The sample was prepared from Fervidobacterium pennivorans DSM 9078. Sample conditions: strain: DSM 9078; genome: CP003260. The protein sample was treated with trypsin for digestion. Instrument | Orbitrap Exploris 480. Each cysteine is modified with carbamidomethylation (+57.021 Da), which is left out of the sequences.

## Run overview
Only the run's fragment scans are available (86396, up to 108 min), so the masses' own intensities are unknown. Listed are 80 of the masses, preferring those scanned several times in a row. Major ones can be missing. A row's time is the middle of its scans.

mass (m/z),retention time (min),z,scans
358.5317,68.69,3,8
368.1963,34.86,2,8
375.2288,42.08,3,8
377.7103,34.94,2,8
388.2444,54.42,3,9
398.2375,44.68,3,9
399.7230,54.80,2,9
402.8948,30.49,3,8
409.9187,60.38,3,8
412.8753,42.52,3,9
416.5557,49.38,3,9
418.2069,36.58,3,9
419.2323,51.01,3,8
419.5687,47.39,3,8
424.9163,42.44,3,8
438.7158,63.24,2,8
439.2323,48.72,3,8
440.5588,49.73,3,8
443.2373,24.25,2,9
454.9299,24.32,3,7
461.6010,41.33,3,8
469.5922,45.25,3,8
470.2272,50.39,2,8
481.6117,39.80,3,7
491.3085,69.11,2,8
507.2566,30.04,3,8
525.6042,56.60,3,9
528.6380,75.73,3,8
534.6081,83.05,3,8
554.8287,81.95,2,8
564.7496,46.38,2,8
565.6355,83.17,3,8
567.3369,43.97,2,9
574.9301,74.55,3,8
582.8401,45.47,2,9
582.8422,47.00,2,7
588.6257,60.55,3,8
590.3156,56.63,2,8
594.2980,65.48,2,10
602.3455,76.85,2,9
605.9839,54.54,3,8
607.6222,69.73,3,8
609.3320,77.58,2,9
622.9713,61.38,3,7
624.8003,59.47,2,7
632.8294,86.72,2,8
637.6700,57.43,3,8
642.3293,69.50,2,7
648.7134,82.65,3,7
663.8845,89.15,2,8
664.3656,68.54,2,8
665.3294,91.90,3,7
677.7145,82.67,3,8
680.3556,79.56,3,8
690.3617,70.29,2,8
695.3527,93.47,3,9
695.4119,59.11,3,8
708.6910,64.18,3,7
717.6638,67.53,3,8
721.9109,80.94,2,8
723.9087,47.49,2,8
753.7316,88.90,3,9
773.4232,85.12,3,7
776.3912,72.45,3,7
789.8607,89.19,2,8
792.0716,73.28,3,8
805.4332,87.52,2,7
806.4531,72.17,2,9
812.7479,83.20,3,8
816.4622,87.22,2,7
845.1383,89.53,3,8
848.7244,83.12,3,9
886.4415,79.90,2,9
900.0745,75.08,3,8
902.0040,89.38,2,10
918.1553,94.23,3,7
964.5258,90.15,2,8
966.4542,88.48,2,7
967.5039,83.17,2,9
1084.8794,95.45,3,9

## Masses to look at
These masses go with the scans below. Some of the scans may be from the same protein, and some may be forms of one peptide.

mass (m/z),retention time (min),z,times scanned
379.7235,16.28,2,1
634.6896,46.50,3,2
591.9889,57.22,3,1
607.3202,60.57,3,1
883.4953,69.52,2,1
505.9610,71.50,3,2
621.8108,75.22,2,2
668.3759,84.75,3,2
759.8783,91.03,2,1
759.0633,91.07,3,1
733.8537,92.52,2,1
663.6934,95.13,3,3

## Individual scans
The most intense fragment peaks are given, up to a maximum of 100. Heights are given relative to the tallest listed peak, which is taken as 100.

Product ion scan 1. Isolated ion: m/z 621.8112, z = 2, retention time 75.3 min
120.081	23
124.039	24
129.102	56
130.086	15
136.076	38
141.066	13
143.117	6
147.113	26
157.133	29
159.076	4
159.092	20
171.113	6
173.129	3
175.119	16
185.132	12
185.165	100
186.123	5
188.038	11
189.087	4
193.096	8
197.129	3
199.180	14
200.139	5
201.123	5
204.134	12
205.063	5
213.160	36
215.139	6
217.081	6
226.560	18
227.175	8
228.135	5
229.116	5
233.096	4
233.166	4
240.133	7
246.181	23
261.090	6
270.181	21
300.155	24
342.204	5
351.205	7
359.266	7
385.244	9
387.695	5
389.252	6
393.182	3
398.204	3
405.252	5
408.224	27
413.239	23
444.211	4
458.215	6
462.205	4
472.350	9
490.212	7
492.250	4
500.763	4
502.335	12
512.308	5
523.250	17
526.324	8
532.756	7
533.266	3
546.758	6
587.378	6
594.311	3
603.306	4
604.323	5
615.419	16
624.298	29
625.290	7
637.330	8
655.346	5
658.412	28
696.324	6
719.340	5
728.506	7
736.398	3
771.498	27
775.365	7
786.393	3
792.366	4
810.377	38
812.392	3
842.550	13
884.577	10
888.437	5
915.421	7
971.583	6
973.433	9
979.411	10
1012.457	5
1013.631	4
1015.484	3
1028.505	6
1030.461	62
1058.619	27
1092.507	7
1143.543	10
Leading candidate: VLGYWTDGFGK
Certainty: very strong
Source protein: tRNA (guanine-N(1)-)-methyltransferase C-terminal domain-containing protein (Ferpe_0926, H9UBZ4)
Explained peaks:
147.11  y1
204.13  y2
351.21  y3
408.22  y4
523.25  y5
624.30  y6
810.38  y7
973.43  y8
1030.46  y9
1143.54  y10
213.16  b2
270.18  b3
129.10  y1-18
130.09  y1-17
186.12  y2-18
792.37  y7-18
1012.46  y9-18
185.17  a2
143.12  int. LG-28
171.11  int. LG
189.09  int. TD-28
217.08  int. TD
120.08  imm(F)
136.08  imm(Y)
159.09  imm(W)
Further peaks fit a co-eluting peptide: GM(+15.99)KEKEMEIIADLIVK (3+), giving b2 205.06, y2 246.18, y3 359.27, y4 472.35, y5 587.38, y6 658.41, b6 719.34, y7 771.50, y8 884.58, b9 1092.51

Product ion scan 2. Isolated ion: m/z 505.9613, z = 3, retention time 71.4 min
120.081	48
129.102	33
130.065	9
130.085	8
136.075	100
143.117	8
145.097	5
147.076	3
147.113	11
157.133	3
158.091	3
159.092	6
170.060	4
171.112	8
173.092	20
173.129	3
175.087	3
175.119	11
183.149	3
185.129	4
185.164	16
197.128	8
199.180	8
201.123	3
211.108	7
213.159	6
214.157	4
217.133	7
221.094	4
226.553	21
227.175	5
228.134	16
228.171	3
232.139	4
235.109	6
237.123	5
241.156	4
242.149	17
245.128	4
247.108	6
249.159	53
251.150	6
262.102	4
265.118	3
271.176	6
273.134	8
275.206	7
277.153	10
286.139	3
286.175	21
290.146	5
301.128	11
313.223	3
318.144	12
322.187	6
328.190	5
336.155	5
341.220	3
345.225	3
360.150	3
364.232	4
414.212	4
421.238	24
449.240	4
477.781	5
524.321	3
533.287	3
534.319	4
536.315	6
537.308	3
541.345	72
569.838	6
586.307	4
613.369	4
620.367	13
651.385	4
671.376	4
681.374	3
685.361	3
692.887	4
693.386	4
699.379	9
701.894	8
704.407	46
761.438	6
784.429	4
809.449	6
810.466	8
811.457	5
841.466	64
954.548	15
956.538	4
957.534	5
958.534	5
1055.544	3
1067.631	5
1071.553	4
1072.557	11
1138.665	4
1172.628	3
Leading candidate: IYTALIHYPVLGR
Certainty: very strong
Source protein: tRNA (guanine-N(1)-)-methyltransferase C-terminal domain-containing protein (Ferpe_0926, H9UBZ4)
Explained peaks:
175.12  y1
232.14  y2
345.23  y3
541.35  y5
271.18  y5^2+
704.41  y6
841.47  y7
421.24  y7^2+
954.55  y8
477.78  y8^2+
1067.63  y9
534.32  y9^2+
1138.67  y10
569.84  y10^2+
620.37  y11^2+
701.89  y12^2+
277.15  b2
449.24  b4
671.38  b12^2+
158.09  y1-17
524.32  y5-17
692.89  y12-18^2+
693.39  y12-17^2+
249.16  a2
143.12  int. LG-28
145.10  int. TA-28
157.13  int. AL-28
171.11  int. LG
173.09  int. TA
185.13  int. AL
185.16  int. VL-28
197.13  int. PV
199.18  int. LI-28
213.16  int. VL
227.18  int. LI
237.12  int. YT-28
247.11  int. YT-18
251.15  int. IH
265.12  int. YT
273.13  int. HY-28
286.18  int. TAL
301.13  int. HY
318.14  int. YTA-18
336.16  int. YTA
364.23  int. LIH
414.21  int. IHY
136.08  imm(Y)

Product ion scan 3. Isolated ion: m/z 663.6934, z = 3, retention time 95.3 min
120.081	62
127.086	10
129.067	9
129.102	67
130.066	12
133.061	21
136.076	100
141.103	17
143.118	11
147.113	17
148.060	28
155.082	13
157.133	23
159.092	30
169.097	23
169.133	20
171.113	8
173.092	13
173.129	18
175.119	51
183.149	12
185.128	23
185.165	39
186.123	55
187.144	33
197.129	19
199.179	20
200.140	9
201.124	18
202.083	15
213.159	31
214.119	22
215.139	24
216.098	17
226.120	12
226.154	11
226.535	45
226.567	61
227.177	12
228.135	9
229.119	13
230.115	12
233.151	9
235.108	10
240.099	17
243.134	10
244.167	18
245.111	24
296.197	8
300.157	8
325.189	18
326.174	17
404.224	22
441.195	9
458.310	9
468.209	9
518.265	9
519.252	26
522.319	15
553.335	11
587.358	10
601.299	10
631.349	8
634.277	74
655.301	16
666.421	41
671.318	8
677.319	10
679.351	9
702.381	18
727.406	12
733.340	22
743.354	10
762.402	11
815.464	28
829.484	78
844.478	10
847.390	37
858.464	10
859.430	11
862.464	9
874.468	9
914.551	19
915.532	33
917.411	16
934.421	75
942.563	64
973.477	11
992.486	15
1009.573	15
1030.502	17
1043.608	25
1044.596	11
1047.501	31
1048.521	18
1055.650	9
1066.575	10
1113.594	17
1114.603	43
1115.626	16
Leading candidate: KPDLVLYILSNVDDQTR
Certainty: very strong
Source protein: Magnesium transporter MgtE intracellular domain-containing protein (Ferpe_0030, H9U9J9)
Explained peaks:
175.12  y1
404.22  y3
519.25  y4
634.28  y5
733.34  y6
847.39  y7
934.42  y8
1047.50  y9
226.15  b2
553.34  b5
666.42  b6
829.48  b7
942.56  b8
1055.65  b9
727.41  b13-17^2+
136.08  imm(Y)

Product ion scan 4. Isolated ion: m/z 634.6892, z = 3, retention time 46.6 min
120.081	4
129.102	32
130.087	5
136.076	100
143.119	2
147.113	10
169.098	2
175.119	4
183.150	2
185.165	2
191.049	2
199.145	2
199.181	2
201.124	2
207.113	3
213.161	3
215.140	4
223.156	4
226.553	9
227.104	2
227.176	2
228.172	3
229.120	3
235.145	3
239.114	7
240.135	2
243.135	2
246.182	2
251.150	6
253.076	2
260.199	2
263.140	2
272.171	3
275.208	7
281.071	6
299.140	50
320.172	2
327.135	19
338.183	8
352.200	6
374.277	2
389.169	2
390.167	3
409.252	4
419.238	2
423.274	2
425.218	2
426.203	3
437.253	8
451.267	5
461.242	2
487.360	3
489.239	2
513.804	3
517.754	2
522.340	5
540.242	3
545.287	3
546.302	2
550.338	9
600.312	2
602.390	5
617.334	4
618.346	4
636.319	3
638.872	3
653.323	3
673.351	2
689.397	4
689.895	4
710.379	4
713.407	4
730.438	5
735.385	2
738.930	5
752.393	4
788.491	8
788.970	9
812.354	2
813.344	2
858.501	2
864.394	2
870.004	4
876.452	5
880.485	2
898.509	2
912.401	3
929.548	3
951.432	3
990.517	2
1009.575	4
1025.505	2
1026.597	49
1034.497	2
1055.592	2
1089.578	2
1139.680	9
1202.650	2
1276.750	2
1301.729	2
Leading candidate: YYVVTHLPAQQDIVKK
Certainty: very strong
Source protein: tRNA (guanine-N(1)-)-methyltransferase C-terminal domain-containing protein (Ferpe_0926, H9UBZ4)
Explained peaks:
147.11  y1
275.21  y2
374.28  y3
487.36  y4
602.39  y5
730.44  y6
858.50  y7
929.55  y8
1026.60  y9
513.80  y9^2+
1139.68  y10
1276.75  y11
638.87  y11^2+
689.40  y12^2+
738.93  y13^2+
870.00  y15^2+
327.14  b2
426.20  b3
876.45  b7
129.10  y1-18
130.09  y1-17
1009.58  y9-17
299.14  a2
169.10  int. PA
185.17  int. IV-28
199.15  int. VV
201.12  int. VT
213.16  int. IV
223.16  int. HL-28
228.17  int. VK
229.12  int. DI
235.15  int. YV-28
239.11  int. TH
251.15  int. HL
263.14  int. YV
320.17  int. VTH-18
338.18  int. VTH
352.20  int. THL
419.24  int. HLPA
425.22  int. PAQQ
437.25  int. VVTH
451.27  int. VTHL
540.24  int. PAQQD
653.32  int. PAQQDI
136.08  imm(Y)
689.90  y12^2+ M+1

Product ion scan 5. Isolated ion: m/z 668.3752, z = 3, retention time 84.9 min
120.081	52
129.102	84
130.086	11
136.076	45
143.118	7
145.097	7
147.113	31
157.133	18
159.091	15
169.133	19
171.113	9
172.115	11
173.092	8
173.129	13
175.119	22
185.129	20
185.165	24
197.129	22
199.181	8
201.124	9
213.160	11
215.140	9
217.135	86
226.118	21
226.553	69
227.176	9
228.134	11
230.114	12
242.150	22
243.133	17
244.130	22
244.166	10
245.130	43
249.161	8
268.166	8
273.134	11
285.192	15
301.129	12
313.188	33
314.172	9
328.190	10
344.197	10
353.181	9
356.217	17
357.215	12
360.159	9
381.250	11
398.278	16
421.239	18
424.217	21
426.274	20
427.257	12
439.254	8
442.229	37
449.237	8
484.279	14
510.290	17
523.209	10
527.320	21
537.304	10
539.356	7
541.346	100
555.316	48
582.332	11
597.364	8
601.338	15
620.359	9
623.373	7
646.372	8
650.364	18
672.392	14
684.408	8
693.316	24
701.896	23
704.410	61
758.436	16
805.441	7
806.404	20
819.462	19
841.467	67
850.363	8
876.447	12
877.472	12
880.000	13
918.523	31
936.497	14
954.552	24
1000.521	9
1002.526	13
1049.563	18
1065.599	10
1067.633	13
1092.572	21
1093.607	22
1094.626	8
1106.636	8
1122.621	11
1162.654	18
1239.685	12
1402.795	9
Against scan 2, this peptide measures about 487.24 Da heavier. Shared peaks include scan 2's y5, y6, y7, y7^2+, y8, y9, y11^2+ and y12^2+. Shifted by that mass: that scan's b4 to 936.50 (b8 here).
Leading candidate: MLDKIYTALIHYPVLGR
Certainty: very strong
Source protein: tRNA (guanine-N(1)-)-methyltransferase C-terminal domain-containing protein (Ferpe_0926, H9UBZ4)
Explained peaks:
175.12  y1
541.35  y5
704.41  y6
841.47  y7
421.24  y7^2+
954.55  y8
1067.63  y9
620.36  y11^2+
1402.80  y12
701.90  y12^2+
758.44  y13^2+
880.00  y15^2+
245.13  b2
360.16  b3
601.34  b5
936.50  b8
1049.56  b9
1162.65  b10
650.36  b11^2+
344.20  y6-17^2+
424.22  b7-18^2+
217.14  a2
357.22  int. LDK
449.24  int. IYTA
136.08  imm(Y)

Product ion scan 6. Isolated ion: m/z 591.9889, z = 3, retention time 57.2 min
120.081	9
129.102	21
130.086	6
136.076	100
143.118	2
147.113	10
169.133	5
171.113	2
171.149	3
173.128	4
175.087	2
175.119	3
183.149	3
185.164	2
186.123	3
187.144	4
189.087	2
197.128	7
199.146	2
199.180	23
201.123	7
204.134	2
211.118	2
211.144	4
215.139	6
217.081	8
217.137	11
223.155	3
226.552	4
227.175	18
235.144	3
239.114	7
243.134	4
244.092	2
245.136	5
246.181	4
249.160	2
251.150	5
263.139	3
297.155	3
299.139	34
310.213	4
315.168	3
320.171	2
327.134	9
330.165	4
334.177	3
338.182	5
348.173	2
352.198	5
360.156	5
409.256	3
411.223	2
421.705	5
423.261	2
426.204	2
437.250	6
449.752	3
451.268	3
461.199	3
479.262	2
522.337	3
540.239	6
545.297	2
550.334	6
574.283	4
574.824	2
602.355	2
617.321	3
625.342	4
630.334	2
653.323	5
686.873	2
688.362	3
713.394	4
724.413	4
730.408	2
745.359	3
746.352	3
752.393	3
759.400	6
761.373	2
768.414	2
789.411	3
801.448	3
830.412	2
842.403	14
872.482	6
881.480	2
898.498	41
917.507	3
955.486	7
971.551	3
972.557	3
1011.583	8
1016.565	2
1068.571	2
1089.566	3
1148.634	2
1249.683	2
Against scan 4, the neutral mass is about 128.10 Da lighter. Recurring here: scan 4's b2, b3 and y1. Moved by the same mass, divided by the ion's charge: that scan's y3 to 246.18 (y2 here), y7 to 730.41 (y6 here), y8 to 801.45 (y7 here), y9 to 898.50 (y8 here), y9^2+ to 449.75 (y8^2+ here).
Leading candidate: YYVVTHLPAQQDIVK
Certainty: very strong
Source protein: tRNA (guanine-N(1)-)-methyltransferase C-terminal domain-containing protein (Ferpe_0926, H9UBZ4)
Explained peaks:
147.11  y1
246.18  y2
602.36  y5
730.41  y6
801.45  y7
898.50  y8
449.75  y8^2+
1011.58  y9
1148.63  y10
574.82  y10^2+
1249.68  y11
625.34  y11^2+
724.41  y13^2+
327.13  b2
426.20  b3
129.10  y1-18
130.09  y1-17
745.36  b6-18
299.14  a2
173.13  int. VT-28
201.12  int. VT
211.12  int. TH-28
223.16  int. HL-28
235.14  int. YV-28
239.11  int. TH
244.09  int. QD
251.15  int. HL
263.14  int. YV
297.16  int. PAQ
320.17  int. VTH-18
338.18  int. VTH
352.20  int. THL
437.25  int. VVTH
451.27  int. VTHL
540.24  int. PAQQD
653.32  int. PAQQDI
136.08  imm(Y)
Further peaks fit a co-eluting peptide: IPVIAAGGIADGK (2+), giving y2 204.13, b2 211.14, b3 310.21, y7 617.32, y8 688.36, y9 759.40, y10 872.48, y11 971.55

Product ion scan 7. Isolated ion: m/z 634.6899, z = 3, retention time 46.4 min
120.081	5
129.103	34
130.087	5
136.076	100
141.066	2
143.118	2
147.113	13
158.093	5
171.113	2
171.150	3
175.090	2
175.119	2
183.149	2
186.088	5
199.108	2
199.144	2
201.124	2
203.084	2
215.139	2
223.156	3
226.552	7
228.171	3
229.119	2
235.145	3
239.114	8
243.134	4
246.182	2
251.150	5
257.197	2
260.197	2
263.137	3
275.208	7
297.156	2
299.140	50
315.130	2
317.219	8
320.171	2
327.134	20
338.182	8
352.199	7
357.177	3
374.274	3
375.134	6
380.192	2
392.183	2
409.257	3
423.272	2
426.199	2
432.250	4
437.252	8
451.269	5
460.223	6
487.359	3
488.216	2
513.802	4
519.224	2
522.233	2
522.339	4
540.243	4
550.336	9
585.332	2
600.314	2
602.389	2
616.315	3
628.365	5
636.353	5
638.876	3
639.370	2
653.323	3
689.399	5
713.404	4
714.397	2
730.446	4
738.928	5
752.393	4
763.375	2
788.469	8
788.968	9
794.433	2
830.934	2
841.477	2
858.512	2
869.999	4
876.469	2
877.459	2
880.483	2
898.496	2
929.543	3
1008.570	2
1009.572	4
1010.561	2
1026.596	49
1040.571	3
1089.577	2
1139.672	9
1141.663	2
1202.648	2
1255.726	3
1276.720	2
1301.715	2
The same precursor as scan 4 and at about the same time. Shared peaks include that scan's y8, y9, y9^2+, y10, y11^2+, y12^2+, y13^2+ and y15^2+.
Leading candidate: YYVVTHLPAQQDIVKK
Certainty: very strong
Source protein: tRNA (guanine-N(1)-)-methyltransferase C-terminal domain-containing protein (Ferpe_0926, H9UBZ4)
Explained peaks:
147.11  y1
275.21  y2
374.27  y3
487.36  y4
602.39  y5
730.45  y6
858.51  y7
929.54  y8
1026.60  y9
513.80  y9^2+
1139.67  y10
1276.72  y11
638.88  y11^2+
689.40  y12^2+
738.93  y13^2+
788.47  y14^2+
870.00  y15^2+
327.13  b2
426.20  b3
763.38  b6
876.47  b7
129.10  y1-18
130.09  y1-17
257.20  y2-18
841.48  y7-17
1008.57  y9-18
1009.57  y9-17
299.14  a2
171.15  int. VV-28
199.14  int. VV
201.12  int. VT
223.16  int. HL-28
228.17  int. VK
229.12  int. DI
235.15  int. YV-28
239.11  int. TH
251.15  int. HL
263.14  int. YV
297.16  int. PAQ
320.17  int. VTH-18
338.18  int. VTH
352.20  int. THL
357.18  int. QDI
437.25  int. VVTH
451.27  int. VTHL
540.24  int. PAQQD
653.32  int. PAQQDI
136.08  imm(Y)
788.97  y14^2+ M+1

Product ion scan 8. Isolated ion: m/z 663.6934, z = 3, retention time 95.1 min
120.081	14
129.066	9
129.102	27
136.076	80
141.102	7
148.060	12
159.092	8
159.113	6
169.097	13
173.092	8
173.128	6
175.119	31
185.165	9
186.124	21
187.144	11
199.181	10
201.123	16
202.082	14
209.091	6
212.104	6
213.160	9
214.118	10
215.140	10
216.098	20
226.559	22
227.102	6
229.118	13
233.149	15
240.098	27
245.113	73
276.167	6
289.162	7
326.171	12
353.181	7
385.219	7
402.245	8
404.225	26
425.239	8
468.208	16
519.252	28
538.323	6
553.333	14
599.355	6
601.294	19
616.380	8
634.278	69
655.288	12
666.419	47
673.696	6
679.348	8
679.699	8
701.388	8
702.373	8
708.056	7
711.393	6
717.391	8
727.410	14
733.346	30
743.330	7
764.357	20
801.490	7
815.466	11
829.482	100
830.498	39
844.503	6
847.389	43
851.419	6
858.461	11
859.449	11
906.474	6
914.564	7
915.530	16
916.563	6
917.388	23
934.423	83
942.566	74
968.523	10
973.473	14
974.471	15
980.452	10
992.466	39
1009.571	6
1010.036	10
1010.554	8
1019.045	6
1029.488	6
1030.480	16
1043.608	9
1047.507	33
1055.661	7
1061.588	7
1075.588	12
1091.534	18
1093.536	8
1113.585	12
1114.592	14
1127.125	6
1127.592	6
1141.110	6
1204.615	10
Same precursor as scan 3 and at about the same time. The peaks in common include scan 3's y1, y3, y4, y5, y6, y7, y8 and y9.
Leading candidate: KPDLVLYILSNVDDQTR
Certainty: very strong
Source protein: Magnesium transporter MgtE intracellular domain-containing protein (Ferpe_0030, H9U9J9)
Explained peaks:
175.12  y1
276.17  y2
404.23  y3
519.25  y4
634.28  y5
733.35  y6
847.39  y7
934.42  y8
1047.51  y9
553.33  b5
666.42  b6
829.48  b7
942.57  b8
917.39  y8-17
1029.49  y9-18
1030.48  y9-17
801.49  a7
173.13  int. LS-28
185.17  int. LV-28
186.12  int. NV-28
201.12  int. LS
202.08  int. SN
213.16  int. LV
214.12  int. NV
229.12  int. DL
326.17  int. PDL
425.24  int. PDLV
538.32  int. PDLVL
701.39  int. PDLVLY
136.08  imm(Y)

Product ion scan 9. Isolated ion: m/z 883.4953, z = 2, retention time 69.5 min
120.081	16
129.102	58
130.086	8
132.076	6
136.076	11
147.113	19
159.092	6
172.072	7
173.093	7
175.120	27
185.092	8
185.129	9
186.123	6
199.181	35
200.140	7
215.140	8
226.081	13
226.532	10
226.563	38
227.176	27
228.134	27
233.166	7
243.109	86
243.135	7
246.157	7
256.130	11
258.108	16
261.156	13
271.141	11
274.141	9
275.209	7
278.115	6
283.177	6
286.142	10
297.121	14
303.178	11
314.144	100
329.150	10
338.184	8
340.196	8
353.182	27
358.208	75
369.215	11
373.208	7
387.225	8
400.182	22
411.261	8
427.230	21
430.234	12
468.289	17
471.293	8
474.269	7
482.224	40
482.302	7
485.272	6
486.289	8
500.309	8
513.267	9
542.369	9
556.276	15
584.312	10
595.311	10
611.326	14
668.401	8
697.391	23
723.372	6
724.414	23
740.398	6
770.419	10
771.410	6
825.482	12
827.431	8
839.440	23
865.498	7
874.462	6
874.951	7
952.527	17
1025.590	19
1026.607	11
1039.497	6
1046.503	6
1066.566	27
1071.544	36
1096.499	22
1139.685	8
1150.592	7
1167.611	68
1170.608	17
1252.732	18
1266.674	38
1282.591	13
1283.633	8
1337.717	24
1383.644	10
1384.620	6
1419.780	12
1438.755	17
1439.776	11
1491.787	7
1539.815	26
Leading candidate: IITTAVTNLDIHDIAR
Certainty: very strong
Source protein: tRNA (guanine-N(1)-)-methyltransferase C-terminal domain-containing protein (Ferpe_0926, H9UBZ4)
Explained peaks:
175.12  y1
246.16  y2
474.27  y4
611.33  y5
724.41  y6
839.44  y7
952.53  y8
1066.57  y9
1167.61  y10
584.31  y10^2+
1266.67  y11
1337.72  y12
1438.76  y13
1539.82  y14
770.42  y14^2+
227.18  b2
500.31  b5
1150.59  y10-17
411.26  b4-18
482.30  b5-18
199.18  a2
256.13  int. TTA-18
274.14  int. TTA
373.21  int. TTAV
387.23  int. ITTA

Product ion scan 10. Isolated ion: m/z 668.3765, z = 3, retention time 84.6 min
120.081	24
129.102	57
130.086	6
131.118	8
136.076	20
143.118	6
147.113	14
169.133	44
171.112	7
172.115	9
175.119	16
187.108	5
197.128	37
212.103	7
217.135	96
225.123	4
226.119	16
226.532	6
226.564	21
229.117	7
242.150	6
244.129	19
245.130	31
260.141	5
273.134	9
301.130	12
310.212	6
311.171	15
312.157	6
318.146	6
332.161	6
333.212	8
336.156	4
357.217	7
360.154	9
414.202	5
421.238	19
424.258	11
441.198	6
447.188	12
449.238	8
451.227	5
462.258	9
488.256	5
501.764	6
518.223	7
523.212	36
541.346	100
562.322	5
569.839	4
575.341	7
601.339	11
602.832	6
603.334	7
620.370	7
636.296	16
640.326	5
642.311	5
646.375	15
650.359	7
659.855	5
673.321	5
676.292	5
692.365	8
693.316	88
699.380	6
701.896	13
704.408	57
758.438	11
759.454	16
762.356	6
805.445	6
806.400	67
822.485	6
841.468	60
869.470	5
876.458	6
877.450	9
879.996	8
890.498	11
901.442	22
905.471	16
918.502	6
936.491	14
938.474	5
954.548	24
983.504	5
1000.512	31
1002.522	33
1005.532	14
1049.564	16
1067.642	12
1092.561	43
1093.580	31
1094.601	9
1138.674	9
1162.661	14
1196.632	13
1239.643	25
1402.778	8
Same precursor as scan 5 and at about the same time. Recurring here: scan 5's y7^2+, y8, y9, y11^2+, y12, y12^2+, y13^2+ and y15^2+.
Leading candidate: MLDKIYTALIHYPVLGR
Certainty: very strong
Source protein: tRNA (guanine-N(1)-)-methyltransferase C-terminal domain-containing protein (Ferpe_0926, H9UBZ4)
Explained peaks:
175.12  y1
541.35  y5
704.41  y6
841.47  y7
421.24  y7^2+
954.55  y8
1067.64  y9
1138.67  y10
569.84  y10^2+
620.37  y11^2+
1402.78  y12
701.90  y12^2+
758.44  y13^2+
822.49  y14^2+
880.00  y15^2+
245.13  b2
360.15  b3
488.26  b4
601.34  b5
936.49  b8
1049.56  b9
1162.66  b10
650.36  b11^2+
217.14  a2
332.16  a3
310.21  int. PVL
318.15  int. YTA-18
336.16  int. YTA
449.24  int. IYTA
136.08  imm(Y)

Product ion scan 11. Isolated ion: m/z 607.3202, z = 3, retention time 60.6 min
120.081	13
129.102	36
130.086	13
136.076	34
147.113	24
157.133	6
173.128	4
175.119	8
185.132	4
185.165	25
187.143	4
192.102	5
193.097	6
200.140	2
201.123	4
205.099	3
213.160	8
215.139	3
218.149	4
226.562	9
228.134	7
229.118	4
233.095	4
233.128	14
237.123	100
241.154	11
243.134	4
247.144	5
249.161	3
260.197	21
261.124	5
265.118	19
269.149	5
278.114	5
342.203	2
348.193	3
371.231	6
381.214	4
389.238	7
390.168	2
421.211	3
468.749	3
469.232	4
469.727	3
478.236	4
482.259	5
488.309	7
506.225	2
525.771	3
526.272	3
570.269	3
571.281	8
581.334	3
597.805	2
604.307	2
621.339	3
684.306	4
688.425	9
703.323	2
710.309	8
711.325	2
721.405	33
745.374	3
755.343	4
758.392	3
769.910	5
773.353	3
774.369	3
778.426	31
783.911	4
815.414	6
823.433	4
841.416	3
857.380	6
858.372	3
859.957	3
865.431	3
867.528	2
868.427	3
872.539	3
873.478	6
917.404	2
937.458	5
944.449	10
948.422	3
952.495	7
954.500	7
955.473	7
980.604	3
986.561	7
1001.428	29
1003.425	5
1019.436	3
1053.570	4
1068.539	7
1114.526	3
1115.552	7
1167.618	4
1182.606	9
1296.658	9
Leading candidate: TYNPNRSDALSIVELK
Certainty: very strong
Source protein: tRNA (guanine-N(1)-)-methyltransferase C-terminal domain-containing protein (Ferpe_0926, H9UBZ4)
Explained peaks:
147.11  y1
260.20  y2
389.24  y3
488.31  y4
688.43  y6
872.54  y8
721.41  y13^2+
778.43  y14^2+
859.96  y15^2+
265.12  b2
948.42  b8
129.10  y1-18
130.09  y1-17
371.23  y3-18
769.91  y14-17^2+
1114.53  b10-18
237.12  a2
173.13  int. LS-28
185.17  int. IV-28
201.12  int. LS
213.16  int. IV
215.14  int. EL-28
229.12  int. VE
243.13  int. EL
278.11  int. YN
342.20  int. IVE
136.08  imm(Y)

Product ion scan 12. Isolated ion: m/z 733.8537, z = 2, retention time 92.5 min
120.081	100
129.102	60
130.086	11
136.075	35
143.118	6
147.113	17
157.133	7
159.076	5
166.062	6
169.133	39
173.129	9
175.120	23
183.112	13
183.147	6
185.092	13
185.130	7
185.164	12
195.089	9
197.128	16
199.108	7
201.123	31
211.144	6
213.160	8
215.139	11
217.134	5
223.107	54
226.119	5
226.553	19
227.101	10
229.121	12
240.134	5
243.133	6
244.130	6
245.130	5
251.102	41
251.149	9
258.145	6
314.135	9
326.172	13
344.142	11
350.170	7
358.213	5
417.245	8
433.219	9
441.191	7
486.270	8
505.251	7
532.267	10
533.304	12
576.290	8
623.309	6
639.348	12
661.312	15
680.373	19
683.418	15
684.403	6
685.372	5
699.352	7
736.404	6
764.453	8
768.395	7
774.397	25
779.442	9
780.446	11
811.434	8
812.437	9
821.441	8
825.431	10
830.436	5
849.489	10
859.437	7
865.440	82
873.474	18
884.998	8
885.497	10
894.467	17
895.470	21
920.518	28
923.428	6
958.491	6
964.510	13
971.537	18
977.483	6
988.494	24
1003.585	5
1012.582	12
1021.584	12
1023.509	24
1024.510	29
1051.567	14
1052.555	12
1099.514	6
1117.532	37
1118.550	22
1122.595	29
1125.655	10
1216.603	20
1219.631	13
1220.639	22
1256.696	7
Leading candidate: SYVEDVIEDIER
Certainty: very strong
Source protein: tRNA (guanine-N(1)-)-methyltransferase C-terminal domain-containing protein (Ferpe_0926, H9UBZ4)
Explained peaks:
175.12  y1
417.25  y3
532.27  y4
661.31  y5
774.40  y6
873.47  y7
988.49  y8
1117.53  y9
1216.60  y10
251.10  b2
350.17  b3
1099.51  y9-18
223.11  a2
344.14  int. VED
136.08  imm(Y)
Further peaks fit a co-eluting peptide: VGTDHLLLAMAIVPETTVYR (3+), giving b3 258.15, b6 623.31, y5 639.35, y7 865.44, b9 920.52, y8 964.51, b11 1122.60

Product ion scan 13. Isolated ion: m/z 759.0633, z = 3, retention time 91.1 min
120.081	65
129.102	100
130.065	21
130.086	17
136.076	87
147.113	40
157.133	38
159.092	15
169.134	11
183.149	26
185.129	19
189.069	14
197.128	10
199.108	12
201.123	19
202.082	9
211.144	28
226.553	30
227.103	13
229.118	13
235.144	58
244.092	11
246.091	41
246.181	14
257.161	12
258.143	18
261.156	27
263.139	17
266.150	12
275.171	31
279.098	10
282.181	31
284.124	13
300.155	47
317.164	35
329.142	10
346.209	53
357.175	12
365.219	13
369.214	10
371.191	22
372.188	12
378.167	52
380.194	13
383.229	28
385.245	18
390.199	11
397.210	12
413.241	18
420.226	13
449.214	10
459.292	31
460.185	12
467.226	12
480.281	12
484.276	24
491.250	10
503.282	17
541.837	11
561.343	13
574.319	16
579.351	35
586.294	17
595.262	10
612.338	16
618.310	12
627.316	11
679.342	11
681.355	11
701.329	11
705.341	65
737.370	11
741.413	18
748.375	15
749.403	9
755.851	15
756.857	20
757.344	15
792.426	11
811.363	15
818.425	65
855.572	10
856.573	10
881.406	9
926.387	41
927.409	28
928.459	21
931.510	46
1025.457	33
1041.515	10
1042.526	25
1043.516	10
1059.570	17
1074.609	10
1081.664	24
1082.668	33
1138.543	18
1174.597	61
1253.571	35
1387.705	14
Leading candidate: AAQVIEKM(+15.99)GGVDQLISDLENK at M+1
Certainty: very weak
Alternatives: AAQVIEKM(+15.99)GGVDQLISDIENK at M+1 (very weak); AAQVIEKM(+15.99)GGVDQIISDIENK at M+1 (very weak); AAQ(+0.98)VIEKM(+15.99)GGVDQLISDLENK (very weak)
Source protein: Magnesium transporter MgtE intracellular domain-containing protein (Ferpe_0030, H9U9J9)
Explained peaks under the best match:
147.11  y1
261.16  y2
390.20  y3
503.28  y4
618.31  y5
705.34  y6
818.43  y7
931.51  y8
1059.57  y9
1174.60  y10
1387.71  y13
612.34  b6
129.10  y1-18
130.09  y1-17
372.19  y3-18

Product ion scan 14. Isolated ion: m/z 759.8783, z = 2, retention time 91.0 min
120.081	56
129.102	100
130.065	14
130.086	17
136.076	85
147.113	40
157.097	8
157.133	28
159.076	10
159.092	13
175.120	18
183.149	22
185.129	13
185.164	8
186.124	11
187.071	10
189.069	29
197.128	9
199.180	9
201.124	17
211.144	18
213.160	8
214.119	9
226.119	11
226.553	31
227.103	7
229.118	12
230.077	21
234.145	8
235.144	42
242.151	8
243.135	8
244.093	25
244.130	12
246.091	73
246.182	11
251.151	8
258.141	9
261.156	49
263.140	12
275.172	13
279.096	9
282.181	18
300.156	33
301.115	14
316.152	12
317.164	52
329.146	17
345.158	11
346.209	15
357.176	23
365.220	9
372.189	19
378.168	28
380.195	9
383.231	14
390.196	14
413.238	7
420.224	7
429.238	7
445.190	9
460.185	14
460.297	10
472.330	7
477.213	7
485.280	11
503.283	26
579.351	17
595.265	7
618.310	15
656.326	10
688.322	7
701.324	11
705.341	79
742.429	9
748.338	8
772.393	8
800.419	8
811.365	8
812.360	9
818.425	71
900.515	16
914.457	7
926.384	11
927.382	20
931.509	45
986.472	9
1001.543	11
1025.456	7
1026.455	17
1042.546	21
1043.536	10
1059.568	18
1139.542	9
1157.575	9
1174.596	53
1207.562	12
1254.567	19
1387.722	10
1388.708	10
Leading candidate: MGGVDQLISDLENK
Certainty: weak
Alternatives: MGGVDQIISDIENK (weak); MGGVDQLISDIENK (very weak)
I/L variants: identical fragment masses.
Source protein: Magnesium transporter MgtE intracellular domain-containing protein (Ferpe_0030, H9U9J9)
Explained peaks under the best match:
147.11  y1
261.16  y2
390.20  y3
503.28  y4
618.31  y5
705.34  y6
818.43  y7
931.51  y8
1059.57  y9
1174.60  y10
189.07  b2
246.09  b3
345.16  b4
460.19  b5
701.32  b7
129.10  y1-18
130.09  y1-17
244.13  y2-17
372.19  y3-18
688.32  y6-17
800.42  y7-18
1042.55  y9-17
1157.58  y10-17
317.16  a4
214.12  int. GGV
316.15  int. ISD
329.15  int. GGVD
357.18  int. DQL
445.19  int. SDLE
Further peaks fit a co-eluting peptide: VYDLVDFDEWSK (2+), giving y2 234.15, b2 263.14, b3 378.17, y3 420.22, y6 811.37, y7 926.38, y8 1025.46

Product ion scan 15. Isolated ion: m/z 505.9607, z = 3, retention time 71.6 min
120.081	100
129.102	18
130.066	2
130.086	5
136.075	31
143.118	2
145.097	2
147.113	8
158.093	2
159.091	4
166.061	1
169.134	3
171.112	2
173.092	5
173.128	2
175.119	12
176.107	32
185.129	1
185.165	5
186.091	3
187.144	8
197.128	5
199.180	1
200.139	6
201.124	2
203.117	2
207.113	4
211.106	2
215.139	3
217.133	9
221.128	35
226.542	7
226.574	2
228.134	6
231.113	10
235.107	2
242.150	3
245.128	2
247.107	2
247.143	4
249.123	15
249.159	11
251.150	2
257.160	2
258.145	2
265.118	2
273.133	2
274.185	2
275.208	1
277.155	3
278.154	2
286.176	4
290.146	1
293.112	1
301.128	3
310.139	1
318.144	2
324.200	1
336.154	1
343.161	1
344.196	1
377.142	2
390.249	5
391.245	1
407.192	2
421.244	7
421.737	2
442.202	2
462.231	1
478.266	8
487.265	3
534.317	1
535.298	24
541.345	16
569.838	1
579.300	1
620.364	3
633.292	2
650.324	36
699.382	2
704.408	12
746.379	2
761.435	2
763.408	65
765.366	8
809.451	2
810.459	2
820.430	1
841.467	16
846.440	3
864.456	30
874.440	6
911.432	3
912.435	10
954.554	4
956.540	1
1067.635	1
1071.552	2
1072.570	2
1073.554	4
The same precursor as scan 2 and at about the same time. Shared peaks include that scan's y5, y6, y7, y8, y9, y9^2+, y10^2+ and y11^2+.
Leading candidate: IYTALIHYPVLGR
Certainty: very strong
Source protein: tRNA (guanine-N(1)-)-methyltransferase C-terminal domain-containing protein (Ferpe_0926, H9UBZ4)
Explained peaks:
175.12  y1
541.35  y5
704.41  y6
841.47  y7
954.55  y8
1067.64  y9
534.32  y9^2+
569.84  y10^2+
620.36  y11^2+
277.16  b2
1072.57  b9
158.09  y1-17
344.20  y6-17^2+
249.16  a2
136.08  imm(Y)
Further peaks fit a co-eluting peptide: FTLDNFVR (2+), giving b2 249.12, y2 274.19, y4 535.30, y5 650.32, y6 763.41, y7 864.46

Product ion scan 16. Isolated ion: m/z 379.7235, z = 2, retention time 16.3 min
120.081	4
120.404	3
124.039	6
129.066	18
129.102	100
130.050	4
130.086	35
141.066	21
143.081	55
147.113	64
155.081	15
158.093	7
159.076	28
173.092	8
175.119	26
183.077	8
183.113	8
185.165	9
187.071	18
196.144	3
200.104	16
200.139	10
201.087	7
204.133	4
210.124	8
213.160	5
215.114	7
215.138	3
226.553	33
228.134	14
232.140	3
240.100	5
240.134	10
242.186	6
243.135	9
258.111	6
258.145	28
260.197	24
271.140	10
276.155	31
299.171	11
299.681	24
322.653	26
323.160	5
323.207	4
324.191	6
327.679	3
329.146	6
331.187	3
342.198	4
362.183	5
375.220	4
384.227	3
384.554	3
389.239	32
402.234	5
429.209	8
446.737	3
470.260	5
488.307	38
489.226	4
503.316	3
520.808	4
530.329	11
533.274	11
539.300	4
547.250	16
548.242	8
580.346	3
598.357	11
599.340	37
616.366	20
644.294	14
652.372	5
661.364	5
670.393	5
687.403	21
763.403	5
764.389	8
Leading candidate: AAQVIEK
Certainty: very strong
Source protein: Magnesium transporter MgtE intracellular domain-containing protein (Ferpe_0030, H9U9J9)
Explained peaks:
147.11  y1
276.16  y2
389.24  y3
488.31  y4
616.37  y5
687.40  y6
143.08  b2
271.14  b3
129.10  y1-18
130.09  y1-17
258.15  y2-18
598.36  y5-18
599.34  y5-17
299.68  y5-18^2+
299.17  int. AQV
470.26  int. QVIE

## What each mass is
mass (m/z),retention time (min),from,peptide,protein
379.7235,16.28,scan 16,AAQVIEK,Magnesium transporter MgtE intracellular domain-containing protein (H9U9J9)
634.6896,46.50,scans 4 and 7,YYVVTHLPAQQDIVKK,tRNA (guanine-N(1)-)-methyltransferase C-terminal domain-containing protein (H9UBZ4)
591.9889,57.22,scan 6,YYVVTHLPAQQDIVK,tRNA (guanine-N(1)-)-methyltransferase C-terminal domain-containing protein (H9UBZ4)
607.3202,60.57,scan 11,TYNPNRSDALSIVELK,tRNA (guanine-N(1)-)-methyltransferase C-terminal domain-containing protein (H9UBZ4)
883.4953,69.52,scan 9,IITTAVTNLDIHDIAR,tRNA (guanine-N(1)-)-methyltransferase C-terminal domain-containing protein (H9UBZ4)
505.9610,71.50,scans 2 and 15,IYTALIHYPVLGR,tRNA (guanine-N(1)-)-methyltransferase C-terminal domain-containing protein (H9UBZ4)
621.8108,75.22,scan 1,VLGYWTDGFGK,tRNA (guanine-N(1)-)-methyltransferase C-terminal domain-containing protein (H9UBZ4)
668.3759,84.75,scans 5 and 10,MLDKIYTALIHYPVLGR,tRNA (guanine-N(1)-)-methyltransferase C-terminal domain-containing protein (H9UBZ4)
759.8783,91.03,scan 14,MGGVDQLISDLENK (I or L uncertain),Magnesium transporter MgtE intracellular domain-containing protein (H9U9J9)
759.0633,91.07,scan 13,AAQVIEKM(+15.99)GGVDQLISDLENK at M+1 (I or L uncertain),Magnesium transporter MgtE intracellular domain-containing protein (H9U9J9)
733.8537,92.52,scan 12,SYVEDVIEDIER,tRNA (guanine-N(1)-)-methyltransferase C-terminal domain-containing protein (H9UBZ4)
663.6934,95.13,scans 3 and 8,KPDLVLYILSNVDDQTR,Magnesium transporter MgtE intracellular domain-containing protein (H9U9J9)

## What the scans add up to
- Scans 1, 2, 4, 5, 6, 7, 9, 10, 11, 12 and 15: 8 peptides of tRNA (guanine-N(1)-)-methyltransferase C-terminal domain-containing protein (Ferpe_0926, H9UBZ4). These scans cover residues 1-17, 21-36 and 46-100 of its 194 residues.
- Scans 3, 8, 13, 14 and 16: 4 peptides of Magnesium transporter MgtE intracellular domain-containing protein (Ferpe_0030, H9U9J9). These scans cover residues 202-222 and 272-288 of its 313 residues.